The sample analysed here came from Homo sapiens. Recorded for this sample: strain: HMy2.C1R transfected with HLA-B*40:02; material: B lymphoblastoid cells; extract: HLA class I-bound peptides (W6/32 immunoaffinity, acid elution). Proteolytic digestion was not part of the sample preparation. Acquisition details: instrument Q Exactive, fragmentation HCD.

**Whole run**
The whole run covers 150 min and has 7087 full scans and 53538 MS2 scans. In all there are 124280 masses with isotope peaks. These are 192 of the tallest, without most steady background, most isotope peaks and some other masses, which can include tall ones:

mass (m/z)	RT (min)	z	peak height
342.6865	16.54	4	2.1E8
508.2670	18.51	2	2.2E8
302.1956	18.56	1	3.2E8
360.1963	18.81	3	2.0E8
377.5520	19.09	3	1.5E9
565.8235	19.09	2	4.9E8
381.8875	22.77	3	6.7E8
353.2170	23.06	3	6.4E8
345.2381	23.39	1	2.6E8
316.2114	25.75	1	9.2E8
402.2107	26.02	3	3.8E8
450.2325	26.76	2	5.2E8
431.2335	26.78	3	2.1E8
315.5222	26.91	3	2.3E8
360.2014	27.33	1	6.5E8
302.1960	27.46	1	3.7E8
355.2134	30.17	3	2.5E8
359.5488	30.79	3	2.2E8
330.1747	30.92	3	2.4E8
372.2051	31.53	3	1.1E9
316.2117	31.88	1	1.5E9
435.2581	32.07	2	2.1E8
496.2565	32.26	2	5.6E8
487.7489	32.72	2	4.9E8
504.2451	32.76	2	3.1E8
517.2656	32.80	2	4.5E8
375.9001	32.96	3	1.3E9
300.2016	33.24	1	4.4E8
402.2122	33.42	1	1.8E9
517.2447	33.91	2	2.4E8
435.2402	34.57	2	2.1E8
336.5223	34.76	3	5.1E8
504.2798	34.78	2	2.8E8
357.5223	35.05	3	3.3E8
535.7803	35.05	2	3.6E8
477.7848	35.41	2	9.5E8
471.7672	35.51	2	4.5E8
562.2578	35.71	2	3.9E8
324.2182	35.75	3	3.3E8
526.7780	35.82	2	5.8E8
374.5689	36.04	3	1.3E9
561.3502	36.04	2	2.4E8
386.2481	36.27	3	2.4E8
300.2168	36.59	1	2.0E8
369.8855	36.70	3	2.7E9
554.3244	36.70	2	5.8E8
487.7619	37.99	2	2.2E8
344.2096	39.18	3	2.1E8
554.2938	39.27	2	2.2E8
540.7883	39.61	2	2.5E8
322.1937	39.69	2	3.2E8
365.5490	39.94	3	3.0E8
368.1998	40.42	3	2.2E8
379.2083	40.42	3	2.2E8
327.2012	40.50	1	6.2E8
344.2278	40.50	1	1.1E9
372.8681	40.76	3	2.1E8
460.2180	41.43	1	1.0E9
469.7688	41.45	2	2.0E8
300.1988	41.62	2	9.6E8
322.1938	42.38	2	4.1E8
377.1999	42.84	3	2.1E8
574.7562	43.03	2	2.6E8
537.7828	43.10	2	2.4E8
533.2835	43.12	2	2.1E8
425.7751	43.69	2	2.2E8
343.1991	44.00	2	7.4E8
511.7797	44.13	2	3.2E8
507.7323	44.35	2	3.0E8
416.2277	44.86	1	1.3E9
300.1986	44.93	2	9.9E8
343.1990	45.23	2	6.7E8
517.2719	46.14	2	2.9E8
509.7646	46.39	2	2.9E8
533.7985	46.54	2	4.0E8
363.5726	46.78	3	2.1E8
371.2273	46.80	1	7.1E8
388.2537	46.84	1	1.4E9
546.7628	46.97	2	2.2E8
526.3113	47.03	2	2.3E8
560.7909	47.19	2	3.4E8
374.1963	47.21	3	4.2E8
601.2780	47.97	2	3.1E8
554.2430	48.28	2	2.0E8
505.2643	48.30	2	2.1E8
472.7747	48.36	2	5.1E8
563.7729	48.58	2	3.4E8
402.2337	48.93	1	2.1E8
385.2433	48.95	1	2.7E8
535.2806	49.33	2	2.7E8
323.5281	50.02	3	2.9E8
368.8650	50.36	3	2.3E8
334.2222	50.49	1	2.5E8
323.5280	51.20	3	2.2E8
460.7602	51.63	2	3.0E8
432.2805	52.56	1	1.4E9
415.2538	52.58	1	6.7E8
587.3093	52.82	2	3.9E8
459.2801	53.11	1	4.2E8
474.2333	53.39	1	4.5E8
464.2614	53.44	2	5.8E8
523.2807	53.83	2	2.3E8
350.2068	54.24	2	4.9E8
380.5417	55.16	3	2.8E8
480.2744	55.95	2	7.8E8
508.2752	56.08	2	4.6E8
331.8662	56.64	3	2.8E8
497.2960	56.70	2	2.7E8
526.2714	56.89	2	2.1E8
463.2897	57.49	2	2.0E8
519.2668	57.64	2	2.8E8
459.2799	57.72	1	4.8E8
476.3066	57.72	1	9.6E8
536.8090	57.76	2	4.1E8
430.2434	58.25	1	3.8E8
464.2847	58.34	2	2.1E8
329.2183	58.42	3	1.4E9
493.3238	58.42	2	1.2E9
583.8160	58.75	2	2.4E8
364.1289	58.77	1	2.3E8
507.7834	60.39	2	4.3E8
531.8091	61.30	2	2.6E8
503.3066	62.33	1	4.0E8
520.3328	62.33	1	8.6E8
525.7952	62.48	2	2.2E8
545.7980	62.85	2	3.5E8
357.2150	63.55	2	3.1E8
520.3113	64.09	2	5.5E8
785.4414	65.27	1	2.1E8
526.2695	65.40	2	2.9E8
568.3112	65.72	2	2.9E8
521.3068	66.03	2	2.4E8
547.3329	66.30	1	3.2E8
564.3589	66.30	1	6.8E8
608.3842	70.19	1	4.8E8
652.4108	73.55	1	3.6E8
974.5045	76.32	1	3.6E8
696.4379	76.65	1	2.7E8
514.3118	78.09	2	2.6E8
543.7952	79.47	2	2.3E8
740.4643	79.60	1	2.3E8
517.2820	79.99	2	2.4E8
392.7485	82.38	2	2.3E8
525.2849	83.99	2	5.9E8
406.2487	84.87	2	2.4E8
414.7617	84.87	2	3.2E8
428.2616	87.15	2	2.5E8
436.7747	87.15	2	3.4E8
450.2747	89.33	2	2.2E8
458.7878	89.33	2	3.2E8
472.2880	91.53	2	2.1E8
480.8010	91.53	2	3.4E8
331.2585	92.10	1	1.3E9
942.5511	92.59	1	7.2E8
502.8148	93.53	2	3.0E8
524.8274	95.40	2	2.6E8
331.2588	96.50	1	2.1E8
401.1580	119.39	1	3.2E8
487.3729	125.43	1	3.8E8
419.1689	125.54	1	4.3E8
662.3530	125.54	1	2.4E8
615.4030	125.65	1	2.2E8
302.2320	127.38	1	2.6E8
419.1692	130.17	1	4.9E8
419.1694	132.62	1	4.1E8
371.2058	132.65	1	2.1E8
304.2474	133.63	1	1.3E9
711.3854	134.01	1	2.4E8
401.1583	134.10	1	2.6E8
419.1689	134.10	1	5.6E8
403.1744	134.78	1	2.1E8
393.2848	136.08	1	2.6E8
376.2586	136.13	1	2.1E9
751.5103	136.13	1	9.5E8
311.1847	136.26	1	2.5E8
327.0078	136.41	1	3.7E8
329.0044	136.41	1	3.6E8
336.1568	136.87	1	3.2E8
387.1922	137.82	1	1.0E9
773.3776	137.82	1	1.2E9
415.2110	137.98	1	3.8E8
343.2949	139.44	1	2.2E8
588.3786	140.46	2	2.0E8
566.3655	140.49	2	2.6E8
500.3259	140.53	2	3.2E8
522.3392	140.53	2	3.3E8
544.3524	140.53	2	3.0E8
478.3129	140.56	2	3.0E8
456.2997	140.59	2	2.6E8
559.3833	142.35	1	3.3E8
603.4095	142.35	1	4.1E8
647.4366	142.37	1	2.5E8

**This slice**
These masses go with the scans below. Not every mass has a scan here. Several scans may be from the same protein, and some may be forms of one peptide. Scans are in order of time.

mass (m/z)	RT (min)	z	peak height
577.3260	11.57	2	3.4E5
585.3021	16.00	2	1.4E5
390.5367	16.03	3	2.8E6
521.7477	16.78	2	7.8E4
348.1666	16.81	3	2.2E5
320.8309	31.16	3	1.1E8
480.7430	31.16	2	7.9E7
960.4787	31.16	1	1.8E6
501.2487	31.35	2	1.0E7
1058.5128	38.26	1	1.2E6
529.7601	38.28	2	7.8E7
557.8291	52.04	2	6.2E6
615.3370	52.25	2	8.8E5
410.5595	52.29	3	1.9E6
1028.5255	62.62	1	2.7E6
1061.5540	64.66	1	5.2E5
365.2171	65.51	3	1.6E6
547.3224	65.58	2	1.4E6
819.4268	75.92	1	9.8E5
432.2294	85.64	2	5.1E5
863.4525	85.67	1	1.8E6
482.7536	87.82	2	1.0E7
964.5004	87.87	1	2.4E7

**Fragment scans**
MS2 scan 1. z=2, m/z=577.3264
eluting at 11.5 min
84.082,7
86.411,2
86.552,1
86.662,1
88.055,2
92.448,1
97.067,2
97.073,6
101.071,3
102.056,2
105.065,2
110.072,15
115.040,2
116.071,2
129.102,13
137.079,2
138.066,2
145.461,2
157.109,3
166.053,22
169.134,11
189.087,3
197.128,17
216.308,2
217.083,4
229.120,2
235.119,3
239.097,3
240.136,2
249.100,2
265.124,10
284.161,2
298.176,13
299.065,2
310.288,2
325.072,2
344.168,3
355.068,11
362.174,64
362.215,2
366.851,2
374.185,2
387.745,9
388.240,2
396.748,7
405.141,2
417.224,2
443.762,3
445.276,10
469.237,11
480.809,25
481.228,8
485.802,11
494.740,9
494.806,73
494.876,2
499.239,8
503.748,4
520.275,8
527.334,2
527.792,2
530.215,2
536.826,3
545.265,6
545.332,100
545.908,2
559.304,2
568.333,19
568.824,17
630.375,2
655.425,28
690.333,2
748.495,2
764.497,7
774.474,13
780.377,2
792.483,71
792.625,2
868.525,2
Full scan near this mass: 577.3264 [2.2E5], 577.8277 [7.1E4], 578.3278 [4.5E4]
Possible sequences:
* REKLKHPVM[Oxidation] - highly likely, 90%
Fragment ions:
545.332,precursor-CH4SO++
494.806,b8++
792.483,b6
362.174,y3
655.425,b5
166.053,y1
568.333,precursor-H2O++
197.128,int. PV
568.824,precursor-NH3++
110.072,H immonium
298.176,y3-CH4SO
774.474,b6-H2O
169.134,int. PV-CO
485.802,b8-H2O++
445.276,b7++
265.124,y2
387.745,b6-H2O++
481.228,y4-H2O
499.239,y4
84.082,K-NH3 immonium
396.748,b6++
764.497,a6
235.119,int. HP
344.168,y3-H2O
527.334,b4
102.056,E immonium
388.240,b6-NH3++

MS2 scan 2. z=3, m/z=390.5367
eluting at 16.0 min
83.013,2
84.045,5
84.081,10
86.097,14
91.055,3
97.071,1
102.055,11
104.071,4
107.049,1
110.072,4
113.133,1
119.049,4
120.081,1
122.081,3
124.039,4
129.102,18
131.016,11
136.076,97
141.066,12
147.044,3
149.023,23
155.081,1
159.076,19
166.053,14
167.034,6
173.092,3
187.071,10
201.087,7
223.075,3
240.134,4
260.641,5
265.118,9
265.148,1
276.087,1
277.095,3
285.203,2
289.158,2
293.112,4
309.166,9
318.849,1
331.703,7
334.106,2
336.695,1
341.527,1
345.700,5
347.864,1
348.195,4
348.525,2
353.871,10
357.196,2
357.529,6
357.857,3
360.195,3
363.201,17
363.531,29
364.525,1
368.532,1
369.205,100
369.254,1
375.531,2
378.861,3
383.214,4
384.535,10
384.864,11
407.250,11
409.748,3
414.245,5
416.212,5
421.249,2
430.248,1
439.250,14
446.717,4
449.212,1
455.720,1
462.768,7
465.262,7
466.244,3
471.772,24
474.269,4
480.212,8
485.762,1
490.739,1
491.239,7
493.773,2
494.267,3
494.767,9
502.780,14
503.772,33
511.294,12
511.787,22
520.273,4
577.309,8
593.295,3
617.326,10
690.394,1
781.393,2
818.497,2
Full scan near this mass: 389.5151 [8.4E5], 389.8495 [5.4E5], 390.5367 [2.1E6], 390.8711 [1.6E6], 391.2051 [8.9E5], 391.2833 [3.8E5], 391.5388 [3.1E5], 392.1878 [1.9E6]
Possible sequences:
* YERKIKEGM[Oxidation] - almost certain, 99%
Fragment ions:
369.205,precursor-CH4SO+++
136.076,Y immonium
503.772,y8++
471.772,y8-CH4SO++
159.076,y2-CH4SO
439.250,y7++
166.053,y1
502.780,b8++
86.097,L/I immonium
384.864,precursor-NH3+++
102.055,E immonium
407.250,y7-CH4SO++
84.081,K-NH3 immonium
384.535,precursor-H2O+++
494.767,y8-H2O++
265.118,a2
480.212,y4
577.309,b4
465.262,b7-H2O++
84.045,E-H2O immonium
416.212,y4-CH4SO
345.700,b5++
414.245,int. ERK
474.269,b7++
293.112,b2
223.075,y2
409.748,b6++
494.267,b8-NH3++
593.295,y5
334.106,y3-H2O
289.158,b4++
493.773,b8-H2O++
449.212,b3
690.394,b5
336.695,b5-H2O++
430.248,y7-H2O++

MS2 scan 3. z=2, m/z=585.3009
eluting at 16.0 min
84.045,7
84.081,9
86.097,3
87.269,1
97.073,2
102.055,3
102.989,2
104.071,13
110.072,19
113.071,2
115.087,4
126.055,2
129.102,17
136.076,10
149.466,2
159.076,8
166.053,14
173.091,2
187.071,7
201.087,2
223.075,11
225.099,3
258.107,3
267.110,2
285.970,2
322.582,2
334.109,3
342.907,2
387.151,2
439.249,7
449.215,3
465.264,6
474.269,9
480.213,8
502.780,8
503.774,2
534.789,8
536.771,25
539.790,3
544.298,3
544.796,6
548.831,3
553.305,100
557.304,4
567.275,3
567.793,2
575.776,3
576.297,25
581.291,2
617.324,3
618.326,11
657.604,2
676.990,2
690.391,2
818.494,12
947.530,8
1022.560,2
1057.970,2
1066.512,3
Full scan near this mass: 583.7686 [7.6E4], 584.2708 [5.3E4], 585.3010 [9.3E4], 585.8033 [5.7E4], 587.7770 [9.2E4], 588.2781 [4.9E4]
The same neutral mass as scan 2, in a different charge state and at about the same time. Shared peaks include that scan's b5, b7++, b8++, y1, y2, y4, y7++ and y8++.
Possible sequences:
* YERKIKEGM[Oxidation] - almost certain, 99%
Fragment ions:
553.305,precursor-CH4SO++
576.297,precursor-H2O++
166.053,y1
818.494,b6
223.075,y2
136.076,Y immonium
84.081,K-NH3 immonium
474.269,b7++
502.780,b8++
947.530,b7
159.076,y2-CH4SO
480.213,y4
84.045,E-H2O immonium
439.249,y7++
465.264,b7-H2O++
86.097,L/I immonium
102.055,E immonium
449.215,b3
334.109,y3-H2O
690.391,b5
503.774,y8++

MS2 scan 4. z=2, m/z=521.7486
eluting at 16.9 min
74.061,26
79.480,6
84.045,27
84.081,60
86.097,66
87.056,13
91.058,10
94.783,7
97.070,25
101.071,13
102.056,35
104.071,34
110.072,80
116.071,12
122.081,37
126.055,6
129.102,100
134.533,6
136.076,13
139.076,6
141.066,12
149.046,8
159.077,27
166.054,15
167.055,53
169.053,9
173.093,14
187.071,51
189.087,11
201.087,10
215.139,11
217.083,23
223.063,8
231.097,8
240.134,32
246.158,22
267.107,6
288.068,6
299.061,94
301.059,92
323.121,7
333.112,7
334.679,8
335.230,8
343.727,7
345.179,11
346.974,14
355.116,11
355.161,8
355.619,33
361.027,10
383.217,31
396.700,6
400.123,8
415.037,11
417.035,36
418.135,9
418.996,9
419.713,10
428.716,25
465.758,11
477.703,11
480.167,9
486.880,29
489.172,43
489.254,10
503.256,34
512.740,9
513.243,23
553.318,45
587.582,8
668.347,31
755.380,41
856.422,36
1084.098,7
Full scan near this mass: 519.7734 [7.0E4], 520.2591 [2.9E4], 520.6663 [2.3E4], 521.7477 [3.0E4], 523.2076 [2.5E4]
Possible sequences:
* GETSDGIHRA - almost certain, 99%
Fragment ions:
110.072,H immonium
86.097,L/I immonium
187.071,b2
553.318,y5
755.380,y7
856.422,y8
102.056,E immonium
383.217,y3
668.347,y6
84.045,E-H2O immonium
159.077,a2
74.061,T immonium
428.716,y8++
513.243,precursor-NH3++
246.158,y2
419.713,y8-H2O++
512.740,precursor-H2O++
334.679,y6++

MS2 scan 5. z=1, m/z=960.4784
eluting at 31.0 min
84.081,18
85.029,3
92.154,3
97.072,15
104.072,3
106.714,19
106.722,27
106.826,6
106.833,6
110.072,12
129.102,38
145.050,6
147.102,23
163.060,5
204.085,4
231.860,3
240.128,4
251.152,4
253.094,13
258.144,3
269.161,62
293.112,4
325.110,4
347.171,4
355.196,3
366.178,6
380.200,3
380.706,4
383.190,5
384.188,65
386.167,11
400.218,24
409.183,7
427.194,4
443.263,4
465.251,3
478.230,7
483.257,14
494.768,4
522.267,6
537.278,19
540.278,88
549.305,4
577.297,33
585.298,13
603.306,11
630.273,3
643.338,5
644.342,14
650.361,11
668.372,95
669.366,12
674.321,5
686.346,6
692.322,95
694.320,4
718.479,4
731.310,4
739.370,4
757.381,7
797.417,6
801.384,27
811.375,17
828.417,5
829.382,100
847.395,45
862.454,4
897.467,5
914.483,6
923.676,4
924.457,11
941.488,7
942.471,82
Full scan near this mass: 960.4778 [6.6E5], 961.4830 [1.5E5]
Possible sequences:
* YEKGVDHL - almost certain, 99%
Fragment ions:
829.382,b7
668.372,y6
692.322,b6
540.278,y5
942.471,precursor-H2O
384.188,y3
269.161,y2
577.297,b5
801.384,a7
400.218,int. KGVD
84.081,K-NH3 immonium
811.375,b7-H2O
483.257,y4
253.094,int. DH
110.072,H immonium
650.361,y6-H2O
478.230,b4
409.183,int. GVDH
366.178,y3-H2O
522.267,y5-H2O
797.417,y7
674.321,b6-H2O
293.112,b2
251.152,y2-H2O
549.305,a5
258.144,int. EK
465.251,y4-H2O

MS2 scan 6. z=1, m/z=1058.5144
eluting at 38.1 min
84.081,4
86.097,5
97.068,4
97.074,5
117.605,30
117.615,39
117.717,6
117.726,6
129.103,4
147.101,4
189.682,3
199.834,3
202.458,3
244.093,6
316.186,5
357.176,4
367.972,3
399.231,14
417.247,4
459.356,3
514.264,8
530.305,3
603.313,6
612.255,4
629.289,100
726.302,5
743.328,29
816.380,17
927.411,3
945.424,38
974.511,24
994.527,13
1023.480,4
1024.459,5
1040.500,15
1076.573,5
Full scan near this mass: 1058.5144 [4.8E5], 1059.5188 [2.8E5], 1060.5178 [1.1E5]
Possible sequences:
* LERDDNPSL - almost certain, 99%
Fragment ions:
629.289,b5
945.424,y8
743.328,b6
816.380,y7
1040.500,precursor-H2O
399.231,b3
514.264,b4
726.302,b6-NH3
316.186,y3
86.097,L/I immonium
612.255,b5-NH3
927.411,b8

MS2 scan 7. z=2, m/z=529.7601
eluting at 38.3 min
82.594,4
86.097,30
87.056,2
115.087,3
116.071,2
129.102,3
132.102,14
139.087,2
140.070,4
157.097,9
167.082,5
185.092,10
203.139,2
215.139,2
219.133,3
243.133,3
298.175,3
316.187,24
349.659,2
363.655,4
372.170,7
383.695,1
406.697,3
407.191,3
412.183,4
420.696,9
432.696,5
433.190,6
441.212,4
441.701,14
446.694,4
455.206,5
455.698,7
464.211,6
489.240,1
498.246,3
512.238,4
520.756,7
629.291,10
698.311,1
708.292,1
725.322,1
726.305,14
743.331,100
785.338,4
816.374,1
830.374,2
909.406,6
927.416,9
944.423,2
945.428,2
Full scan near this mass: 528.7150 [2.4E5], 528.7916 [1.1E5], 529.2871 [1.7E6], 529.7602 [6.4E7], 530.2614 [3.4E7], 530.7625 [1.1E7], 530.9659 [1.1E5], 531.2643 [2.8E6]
The same neutral mass as scan 6, in a different charge state and at about the same time. The peaks in common include scan 6's b5, b6, b8, y3 and y8.
Possible sequences:
* LERDDNPSL - almost certain, 99%
Fragment ions:
743.331,b6
86.097,L/I immonium
316.187,y3
726.305,b6-NH3
132.102,y1
185.092,int. PS
629.291,b5
927.416,b8
157.097,int. PS-CO
420.696,b7++
520.756,precursor-H2O++
455.698,b8-NH3++
372.170,b6++
464.211,b8++
909.406,b8-H2O
455.206,b8-H2O++
167.082,int. PS-H2O
412.183,b7-NH3++
363.655,b6-NH3++
298.175,y3-H2O
219.133,y2
243.133,b2
945.428,y8
87.056,N immonium
215.139,a2
725.322,b6-H2O

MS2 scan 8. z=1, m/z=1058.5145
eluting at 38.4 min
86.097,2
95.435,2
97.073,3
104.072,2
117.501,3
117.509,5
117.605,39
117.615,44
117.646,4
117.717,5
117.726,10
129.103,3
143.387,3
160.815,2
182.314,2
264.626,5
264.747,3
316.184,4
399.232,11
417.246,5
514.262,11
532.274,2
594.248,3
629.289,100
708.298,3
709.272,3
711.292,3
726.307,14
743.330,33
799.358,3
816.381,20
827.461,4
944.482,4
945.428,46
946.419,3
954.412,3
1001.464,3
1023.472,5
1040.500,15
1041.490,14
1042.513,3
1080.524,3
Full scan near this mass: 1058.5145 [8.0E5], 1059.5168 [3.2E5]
The same precursor as scan 6 and at about the same time. The peaks in common include scan 6's b3, b4, b5, b6, y3, y7 and y8.
Possible sequences:
* LERDDNPSL - almost certain, 99%
Fragment ions:
629.289,b5
945.428,y8
743.330,b6
816.381,y7
1040.500,precursor-H2O
1041.490,precursor-NH3
726.307,b6-NH3
514.262,b4
399.232,b3
316.184,y3
799.358,y7-NH3
86.097,L/I immonium

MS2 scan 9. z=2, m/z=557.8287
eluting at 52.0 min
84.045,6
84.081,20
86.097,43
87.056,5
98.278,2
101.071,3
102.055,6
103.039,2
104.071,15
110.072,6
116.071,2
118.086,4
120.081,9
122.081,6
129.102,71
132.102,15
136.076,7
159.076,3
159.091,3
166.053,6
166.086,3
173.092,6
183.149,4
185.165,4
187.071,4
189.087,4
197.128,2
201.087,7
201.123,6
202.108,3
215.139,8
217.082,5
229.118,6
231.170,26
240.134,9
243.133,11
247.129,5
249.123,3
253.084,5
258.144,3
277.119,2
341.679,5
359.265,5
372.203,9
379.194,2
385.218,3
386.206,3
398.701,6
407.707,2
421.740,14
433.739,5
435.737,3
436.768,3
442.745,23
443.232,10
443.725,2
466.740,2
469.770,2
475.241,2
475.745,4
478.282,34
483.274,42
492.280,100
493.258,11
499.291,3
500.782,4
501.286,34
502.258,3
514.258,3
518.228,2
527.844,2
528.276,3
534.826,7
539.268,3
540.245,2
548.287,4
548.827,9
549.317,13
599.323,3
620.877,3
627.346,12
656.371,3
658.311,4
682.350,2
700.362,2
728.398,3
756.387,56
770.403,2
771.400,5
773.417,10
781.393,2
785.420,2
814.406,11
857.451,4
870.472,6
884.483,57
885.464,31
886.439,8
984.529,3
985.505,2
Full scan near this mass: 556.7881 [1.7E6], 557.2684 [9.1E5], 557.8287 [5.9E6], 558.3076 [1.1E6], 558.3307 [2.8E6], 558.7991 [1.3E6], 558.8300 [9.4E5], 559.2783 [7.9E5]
Possible sequences:
* VERELEKVL - almost certain, 99%
Fragment ions:
492.280,b8++
884.483,b7
756.387,b6
86.097,L/I immonium
483.274,b8-H2O++
231.170,y2
442.745,b7++
84.081,K-NH3 immonium
132.102,y1
549.317,precursor-NH3++
627.346,b5
243.133,int. EL
548.827,precursor-H2O++
240.134,int. EK-H2O
215.139,int. EL-CO
84.045,E-H2O immonium
102.055,E immonium
229.118,b2
201.123,a2
359.265,y3
433.739,b7-H2O++
258.144,int. EK
499.291,y8-H2O++
528.276,int. EREL
249.123,b4-NH3++
514.258,b4
728.398,a6
385.218,b3

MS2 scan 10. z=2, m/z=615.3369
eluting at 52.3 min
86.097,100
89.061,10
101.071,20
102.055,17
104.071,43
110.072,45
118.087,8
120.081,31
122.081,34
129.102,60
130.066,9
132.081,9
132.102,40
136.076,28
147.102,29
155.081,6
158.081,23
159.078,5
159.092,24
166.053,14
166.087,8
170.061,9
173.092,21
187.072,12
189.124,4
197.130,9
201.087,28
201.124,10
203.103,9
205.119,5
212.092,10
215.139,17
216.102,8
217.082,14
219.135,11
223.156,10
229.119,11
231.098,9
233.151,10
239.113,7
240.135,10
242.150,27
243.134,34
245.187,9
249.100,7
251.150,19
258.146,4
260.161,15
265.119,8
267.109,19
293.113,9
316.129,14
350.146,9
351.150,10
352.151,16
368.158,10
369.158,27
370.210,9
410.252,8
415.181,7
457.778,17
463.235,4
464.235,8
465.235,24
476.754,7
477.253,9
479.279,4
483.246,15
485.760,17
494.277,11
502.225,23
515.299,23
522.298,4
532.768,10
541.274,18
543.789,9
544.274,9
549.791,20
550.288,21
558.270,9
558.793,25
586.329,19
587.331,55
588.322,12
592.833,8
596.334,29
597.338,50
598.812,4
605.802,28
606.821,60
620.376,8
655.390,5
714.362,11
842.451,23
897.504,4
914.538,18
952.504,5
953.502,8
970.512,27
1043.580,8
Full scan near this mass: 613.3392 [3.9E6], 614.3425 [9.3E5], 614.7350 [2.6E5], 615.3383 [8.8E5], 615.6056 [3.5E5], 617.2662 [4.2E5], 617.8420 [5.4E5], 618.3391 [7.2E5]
Possible sequences:
* WELREKQQL - almost certain, 99%
Fragment ions:
86.097,L/I immonium
606.821,precursor-NH3++
132.102,y1
243.134,y2-NH3
242.150,y2-H2O
970.512,b7
159.092,W immonium
842.451,b6
550.288,b8++ isotope
101.071,Q immonium
549.791,b8++
914.538,y7
541.274,b8-NH3++
102.055,E immonium
457.778,y7++
485.760,b7++
260.161,y2
316.129,b2
714.362,b5
477.253,b7-NH3++
370.210,y3-H2O
1043.580,y8
476.754,b7-H2O++
952.504,b7-H2O
897.504,y7-NH3
522.298,y8++

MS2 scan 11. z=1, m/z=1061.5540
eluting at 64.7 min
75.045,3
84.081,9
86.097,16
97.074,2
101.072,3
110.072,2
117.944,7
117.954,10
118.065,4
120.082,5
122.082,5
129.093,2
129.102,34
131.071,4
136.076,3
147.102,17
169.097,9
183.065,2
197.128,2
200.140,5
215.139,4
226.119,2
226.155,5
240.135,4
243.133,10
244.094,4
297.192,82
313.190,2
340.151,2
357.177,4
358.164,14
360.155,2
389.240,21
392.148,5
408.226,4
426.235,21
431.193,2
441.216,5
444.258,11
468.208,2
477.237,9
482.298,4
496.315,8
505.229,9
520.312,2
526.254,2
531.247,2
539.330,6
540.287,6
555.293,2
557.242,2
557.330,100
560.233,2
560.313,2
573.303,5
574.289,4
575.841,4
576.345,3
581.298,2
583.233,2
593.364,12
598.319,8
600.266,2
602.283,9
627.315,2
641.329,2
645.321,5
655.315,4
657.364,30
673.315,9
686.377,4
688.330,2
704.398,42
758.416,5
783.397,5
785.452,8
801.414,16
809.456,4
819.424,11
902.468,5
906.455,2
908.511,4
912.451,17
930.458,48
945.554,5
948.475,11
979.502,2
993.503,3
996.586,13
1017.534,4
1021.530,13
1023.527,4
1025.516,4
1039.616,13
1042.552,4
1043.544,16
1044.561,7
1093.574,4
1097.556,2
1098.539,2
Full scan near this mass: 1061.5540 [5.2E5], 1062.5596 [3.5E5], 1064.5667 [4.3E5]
Possible sequences:
* IEDFPAKEL - almost certain, 99%
Fragment ions:
557.330,y5
297.192,int. PAK
930.458,b8
704.398,y6
389.240,y3
426.235,int. PAKE
912.451,b8-H2O
801.414,b7
86.097,L/I immonium
1043.544,precursor-H2O
358.164,b3
819.424,y7
948.475,y8
444.258,int. FPAK
243.133,b2
602.283,b5
477.237,a4
673.315,b6
84.081,K-NH3 immonium
169.097,int. PA
505.229,b4
120.082,F immonium
392.148,int. EDF
645.321,a6
783.397,b7-H2O
902.468,a8
200.140,int. AK
655.315,b6-H2O
574.289,a5
215.139,a2
431.193,int. DFPA
360.155,int. DFP

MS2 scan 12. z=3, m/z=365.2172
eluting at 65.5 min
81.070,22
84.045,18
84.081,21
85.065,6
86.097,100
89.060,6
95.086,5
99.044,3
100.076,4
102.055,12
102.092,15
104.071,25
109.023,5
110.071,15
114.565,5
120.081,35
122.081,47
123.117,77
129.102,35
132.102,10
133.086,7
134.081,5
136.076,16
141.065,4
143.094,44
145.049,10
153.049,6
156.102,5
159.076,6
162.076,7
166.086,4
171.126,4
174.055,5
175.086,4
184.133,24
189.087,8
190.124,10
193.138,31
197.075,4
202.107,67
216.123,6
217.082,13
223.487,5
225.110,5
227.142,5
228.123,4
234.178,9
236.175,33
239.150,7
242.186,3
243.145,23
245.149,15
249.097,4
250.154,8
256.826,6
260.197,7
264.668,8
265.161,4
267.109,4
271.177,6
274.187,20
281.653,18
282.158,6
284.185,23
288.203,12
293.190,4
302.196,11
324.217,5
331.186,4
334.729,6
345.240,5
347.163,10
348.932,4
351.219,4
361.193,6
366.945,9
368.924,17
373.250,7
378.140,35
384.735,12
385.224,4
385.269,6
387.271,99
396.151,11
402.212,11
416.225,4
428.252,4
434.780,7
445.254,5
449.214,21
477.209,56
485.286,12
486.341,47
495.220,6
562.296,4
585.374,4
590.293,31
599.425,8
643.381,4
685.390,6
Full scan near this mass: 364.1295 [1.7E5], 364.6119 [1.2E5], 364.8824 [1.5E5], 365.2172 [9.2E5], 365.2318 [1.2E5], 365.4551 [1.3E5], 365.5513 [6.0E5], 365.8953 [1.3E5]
Possible sequences:
* EEHVLVVRL - almost certain, 98%
Fragment ions:
86.097,L/I immonium
387.271,y3
477.209,b4-H2O
486.341,y4
378.140,b3-H2O
590.293,b5-H2O
84.045,E-H2O immonium
110.071,H immonium
102.055,a1
288.203,y2
396.151,b3
132.102,y1
599.425,y5
271.177,y2-NH3
495.220,b4

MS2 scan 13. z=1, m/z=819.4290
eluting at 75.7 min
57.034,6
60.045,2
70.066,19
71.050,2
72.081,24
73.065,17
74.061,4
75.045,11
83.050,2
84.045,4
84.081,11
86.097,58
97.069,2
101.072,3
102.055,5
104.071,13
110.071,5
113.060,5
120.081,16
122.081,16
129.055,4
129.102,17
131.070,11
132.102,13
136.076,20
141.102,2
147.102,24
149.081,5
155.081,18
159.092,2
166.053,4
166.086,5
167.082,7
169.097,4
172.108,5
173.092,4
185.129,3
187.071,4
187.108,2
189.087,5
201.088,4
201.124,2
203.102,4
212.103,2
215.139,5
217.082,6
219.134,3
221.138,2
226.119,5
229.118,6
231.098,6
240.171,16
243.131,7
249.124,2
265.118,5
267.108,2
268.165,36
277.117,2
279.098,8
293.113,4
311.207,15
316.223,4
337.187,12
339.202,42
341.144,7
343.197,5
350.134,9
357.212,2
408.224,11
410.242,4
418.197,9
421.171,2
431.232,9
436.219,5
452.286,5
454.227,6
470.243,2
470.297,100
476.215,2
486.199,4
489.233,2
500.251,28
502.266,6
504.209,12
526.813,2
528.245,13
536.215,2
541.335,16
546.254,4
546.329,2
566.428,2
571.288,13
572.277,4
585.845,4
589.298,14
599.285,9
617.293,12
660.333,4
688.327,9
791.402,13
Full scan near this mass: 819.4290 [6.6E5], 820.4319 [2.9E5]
Possible sequences:
* YDAPGIAL - almost certain, 98%
Fragment ions:
470.297,y5
86.097,L/I immonium
339.202,int. APGI
268.165,int. PGI
136.076,Y immonium
70.066,P immonium
541.335,y6
589.298,a6
132.102,y1
504.209,b5
617.293,b6
599.285,b6-H2O
350.134,b3
688.327,b7
279.098,b2
341.144,int. DAPG
226.119,int. APG
316.223,y3
660.333,a7
486.199,b5-H2O
185.129,y2-H2O
476.215,a5

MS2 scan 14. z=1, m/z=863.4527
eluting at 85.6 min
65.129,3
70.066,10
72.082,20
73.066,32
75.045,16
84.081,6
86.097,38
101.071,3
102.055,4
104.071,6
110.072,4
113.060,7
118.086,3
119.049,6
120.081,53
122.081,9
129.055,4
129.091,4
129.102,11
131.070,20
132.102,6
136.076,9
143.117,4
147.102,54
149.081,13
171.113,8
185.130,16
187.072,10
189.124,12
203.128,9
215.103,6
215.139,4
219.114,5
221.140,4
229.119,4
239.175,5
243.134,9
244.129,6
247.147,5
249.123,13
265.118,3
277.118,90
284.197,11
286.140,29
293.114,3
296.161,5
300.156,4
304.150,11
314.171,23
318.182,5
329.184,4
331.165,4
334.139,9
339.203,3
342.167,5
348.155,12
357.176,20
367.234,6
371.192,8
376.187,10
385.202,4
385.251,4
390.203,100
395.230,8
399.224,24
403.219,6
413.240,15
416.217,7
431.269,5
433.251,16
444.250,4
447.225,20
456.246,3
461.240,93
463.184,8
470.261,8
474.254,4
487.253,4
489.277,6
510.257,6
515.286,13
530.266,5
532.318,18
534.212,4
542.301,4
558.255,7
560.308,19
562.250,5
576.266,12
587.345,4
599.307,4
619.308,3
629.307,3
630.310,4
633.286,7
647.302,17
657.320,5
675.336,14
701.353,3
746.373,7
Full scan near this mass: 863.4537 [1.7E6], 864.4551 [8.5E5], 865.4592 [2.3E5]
Possible sequences:
* FELAVDAV - almost certain, 99%
Fragment ions:
390.203,b3
461.240,b4
277.118,b2
120.081,F immonium
86.097,L/I immonium
286.140,y3-H2O
399.224,int. LAVD
314.171,int. ELA
72.082,V immonium
357.176,int. AVDA
560.308,b5
185.130,int. LA
413.240,int. ELAV
675.336,b6
249.123,a2
189.124,y2
284.197,int. LAV
304.150,y3
187.072,int. DA
243.134,int. EL
171.113,y2-H2O
746.373,b7
403.219,y4
215.103,int. VD
657.320,b6-H2O
296.161,int. ELA-H2O
474.254,y5
587.345,y6
215.139,int. EL-CO
542.301,b5-H2O
102.055,E immonium
456.246,y5-H2O
118.086,y1

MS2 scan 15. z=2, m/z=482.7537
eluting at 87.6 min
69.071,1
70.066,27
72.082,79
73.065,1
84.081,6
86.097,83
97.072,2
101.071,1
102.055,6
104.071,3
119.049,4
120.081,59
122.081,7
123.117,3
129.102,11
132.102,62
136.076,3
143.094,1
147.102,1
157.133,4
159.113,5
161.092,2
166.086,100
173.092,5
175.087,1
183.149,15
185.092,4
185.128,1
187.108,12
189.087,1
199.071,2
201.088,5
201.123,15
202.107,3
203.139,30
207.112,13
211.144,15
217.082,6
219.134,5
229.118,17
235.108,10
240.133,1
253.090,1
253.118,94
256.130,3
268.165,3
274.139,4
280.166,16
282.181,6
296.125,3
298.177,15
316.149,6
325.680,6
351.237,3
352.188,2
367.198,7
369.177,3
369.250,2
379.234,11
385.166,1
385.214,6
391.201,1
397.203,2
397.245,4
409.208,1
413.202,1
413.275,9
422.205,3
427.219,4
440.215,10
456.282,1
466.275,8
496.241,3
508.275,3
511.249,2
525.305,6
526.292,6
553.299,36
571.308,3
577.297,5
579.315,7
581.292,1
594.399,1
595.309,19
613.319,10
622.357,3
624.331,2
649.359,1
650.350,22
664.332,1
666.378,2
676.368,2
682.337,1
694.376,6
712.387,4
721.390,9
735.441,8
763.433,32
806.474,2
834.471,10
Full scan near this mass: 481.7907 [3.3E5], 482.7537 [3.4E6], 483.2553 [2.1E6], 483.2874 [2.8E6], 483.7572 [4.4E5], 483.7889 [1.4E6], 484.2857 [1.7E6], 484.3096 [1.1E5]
Possible sequences:
* VESPLSVSF - almost certain, 99%
Fragment ions:
166.086,y1
253.118,y2
86.097,L/I immonium
72.082,V immonium
120.081,F immonium
70.066,P immonium
595.309,b6-H2O
229.118,b2
280.166,int. SPL-H2O
298.177,int. SPL
211.144,int. PL
183.149,int. PL-CO
201.123,a2
187.108,int. SV
235.108,y2-H2O
613.319,b6
694.376,b7-H2O
316.149,b3
102.055,E immonium
526.292,b5
217.082,int. ES
159.113,int. SV-CO
397.245,int. PLSV
712.387,b7
185.092,int. SP
274.139,int. SVS
427.219,int. ESPL
256.130,int. SVS-H2O
508.275,b5-H2O
199.071,int. ES-H2O
352.188,y3
413.202,b4
649.359,y6
189.087,int. ES-CO

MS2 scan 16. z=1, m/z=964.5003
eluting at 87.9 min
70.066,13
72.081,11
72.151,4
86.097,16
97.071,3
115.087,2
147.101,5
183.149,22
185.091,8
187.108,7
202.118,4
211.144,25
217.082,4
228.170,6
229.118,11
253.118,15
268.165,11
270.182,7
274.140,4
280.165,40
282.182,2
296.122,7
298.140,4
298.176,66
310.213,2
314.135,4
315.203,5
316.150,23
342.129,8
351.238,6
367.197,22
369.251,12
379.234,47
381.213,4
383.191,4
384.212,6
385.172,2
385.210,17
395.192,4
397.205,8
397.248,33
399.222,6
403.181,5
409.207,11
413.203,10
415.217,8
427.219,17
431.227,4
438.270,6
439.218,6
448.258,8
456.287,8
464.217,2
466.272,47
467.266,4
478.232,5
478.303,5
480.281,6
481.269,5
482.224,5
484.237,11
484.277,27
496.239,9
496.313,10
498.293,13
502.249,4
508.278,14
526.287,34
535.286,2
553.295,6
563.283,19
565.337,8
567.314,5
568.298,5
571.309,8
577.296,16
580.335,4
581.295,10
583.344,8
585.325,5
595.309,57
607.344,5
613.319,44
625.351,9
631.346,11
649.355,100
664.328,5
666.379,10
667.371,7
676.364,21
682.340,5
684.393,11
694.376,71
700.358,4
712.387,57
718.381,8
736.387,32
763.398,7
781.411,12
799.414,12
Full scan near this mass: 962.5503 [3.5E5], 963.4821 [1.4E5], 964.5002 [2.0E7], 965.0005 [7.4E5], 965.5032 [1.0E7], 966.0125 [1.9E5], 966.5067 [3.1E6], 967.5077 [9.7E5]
Same neutral mass as scan 15, in a different charge state and at about the same time. Shared peaks include that scan's b2, b3, b4, b5, b6, b7, y2 and y6.
Possible sequences:
* VESPLSVSF - almost certain, 99%
Fragment ions:
649.355,y6
694.376,b7-H2O
298.176,int. SPL
595.309,b6-H2O
712.387,b7
613.319,b6
280.165,int. SPL-H2O
526.287,b5
736.387,y7
484.277,int. PLSVS
211.144,int. PL
316.150,b3
183.149,int. PL-CO
385.210,a4
427.219,int. ESPL
86.097,L/I immonium
253.118,y2
508.278,b5-H2O
498.293,a5
70.066,P immonium
781.411,b8-H2O
799.414,b8
684.393,a7
229.118,b2
72.081,V immonium
631.346,y6-H2O
413.203,b4
185.091,int. SP
718.381,y7-H2O
296.122,int. ESP-H2O
187.108,int. SV
439.218,y4
585.325,a6
217.082,int. ES
274.140,int. SVS
395.192,b4-H2O
314.135,int. ESP

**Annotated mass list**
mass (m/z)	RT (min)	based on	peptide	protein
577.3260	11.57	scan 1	REKLKHPVM[Oxidation]	PACC1
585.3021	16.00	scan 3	YERKIKEGM[Oxidation]	SAP30BP
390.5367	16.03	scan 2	YERKIKEGM[Oxidation]	SAP30BP
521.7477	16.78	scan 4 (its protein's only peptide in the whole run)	GETSDGIHRA	TTYH3 (rests on one peptide)
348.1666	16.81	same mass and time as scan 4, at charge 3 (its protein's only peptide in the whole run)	GETSDGIHRA	TTYH3 (rests on one peptide)
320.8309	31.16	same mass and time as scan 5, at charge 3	YEKGVDHL	TOMM20
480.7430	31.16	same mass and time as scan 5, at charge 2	YEKGVDHL	TOMM20
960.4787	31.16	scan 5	YEKGVDHL	TOMM20
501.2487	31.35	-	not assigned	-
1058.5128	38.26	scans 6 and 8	LERDDNPSL	KPNA3 (or a close relative)
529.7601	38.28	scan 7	LERDDNPSL	KPNA3 (or a close relative)
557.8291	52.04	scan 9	VERELEKVL	RMND5A
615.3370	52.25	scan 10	WELREKQQL	WDR41
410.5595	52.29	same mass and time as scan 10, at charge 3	WELREKQQL	WDR41
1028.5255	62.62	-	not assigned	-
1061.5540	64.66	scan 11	IEDFPAKEL	SMPD4
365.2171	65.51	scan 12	EEHVLVVRL	SMPD4
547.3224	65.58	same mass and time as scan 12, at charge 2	EEHVLVVRL	SMPD4
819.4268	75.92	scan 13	YDAPGIAL	PACC1
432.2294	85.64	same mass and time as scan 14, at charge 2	FELAVDAV	ATXN2L
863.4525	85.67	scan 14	FELAVDAV	ATXN2L
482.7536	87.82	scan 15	VESPLSVSF	RMND5A (or a close relative)
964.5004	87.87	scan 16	VESPLSVSF	RMND5A (or a close relative)

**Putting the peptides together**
- Scans 1 and 13: 2 peptides of Proton-activated chloride channel (PACC1, Q9H813). These scans cover residues 93-101 and 111-118 of its 350 residues.
- Scans 9, 15 and 16: 2 peptides of E3 ubiquitin-protein transferase RMND5A (RMND5A, Q9H871). These scans cover residues 7-15 and 278-286 of its 391 residues. 1 of the peptides could also come from a close relative.
- Scans 11 and 12: 2 peptides of Sphingomyelin phosphodiesterase 4 (SMPD4, Q9NXE4). These scans cover residues 75-83 and 363-371 of its 866 residues.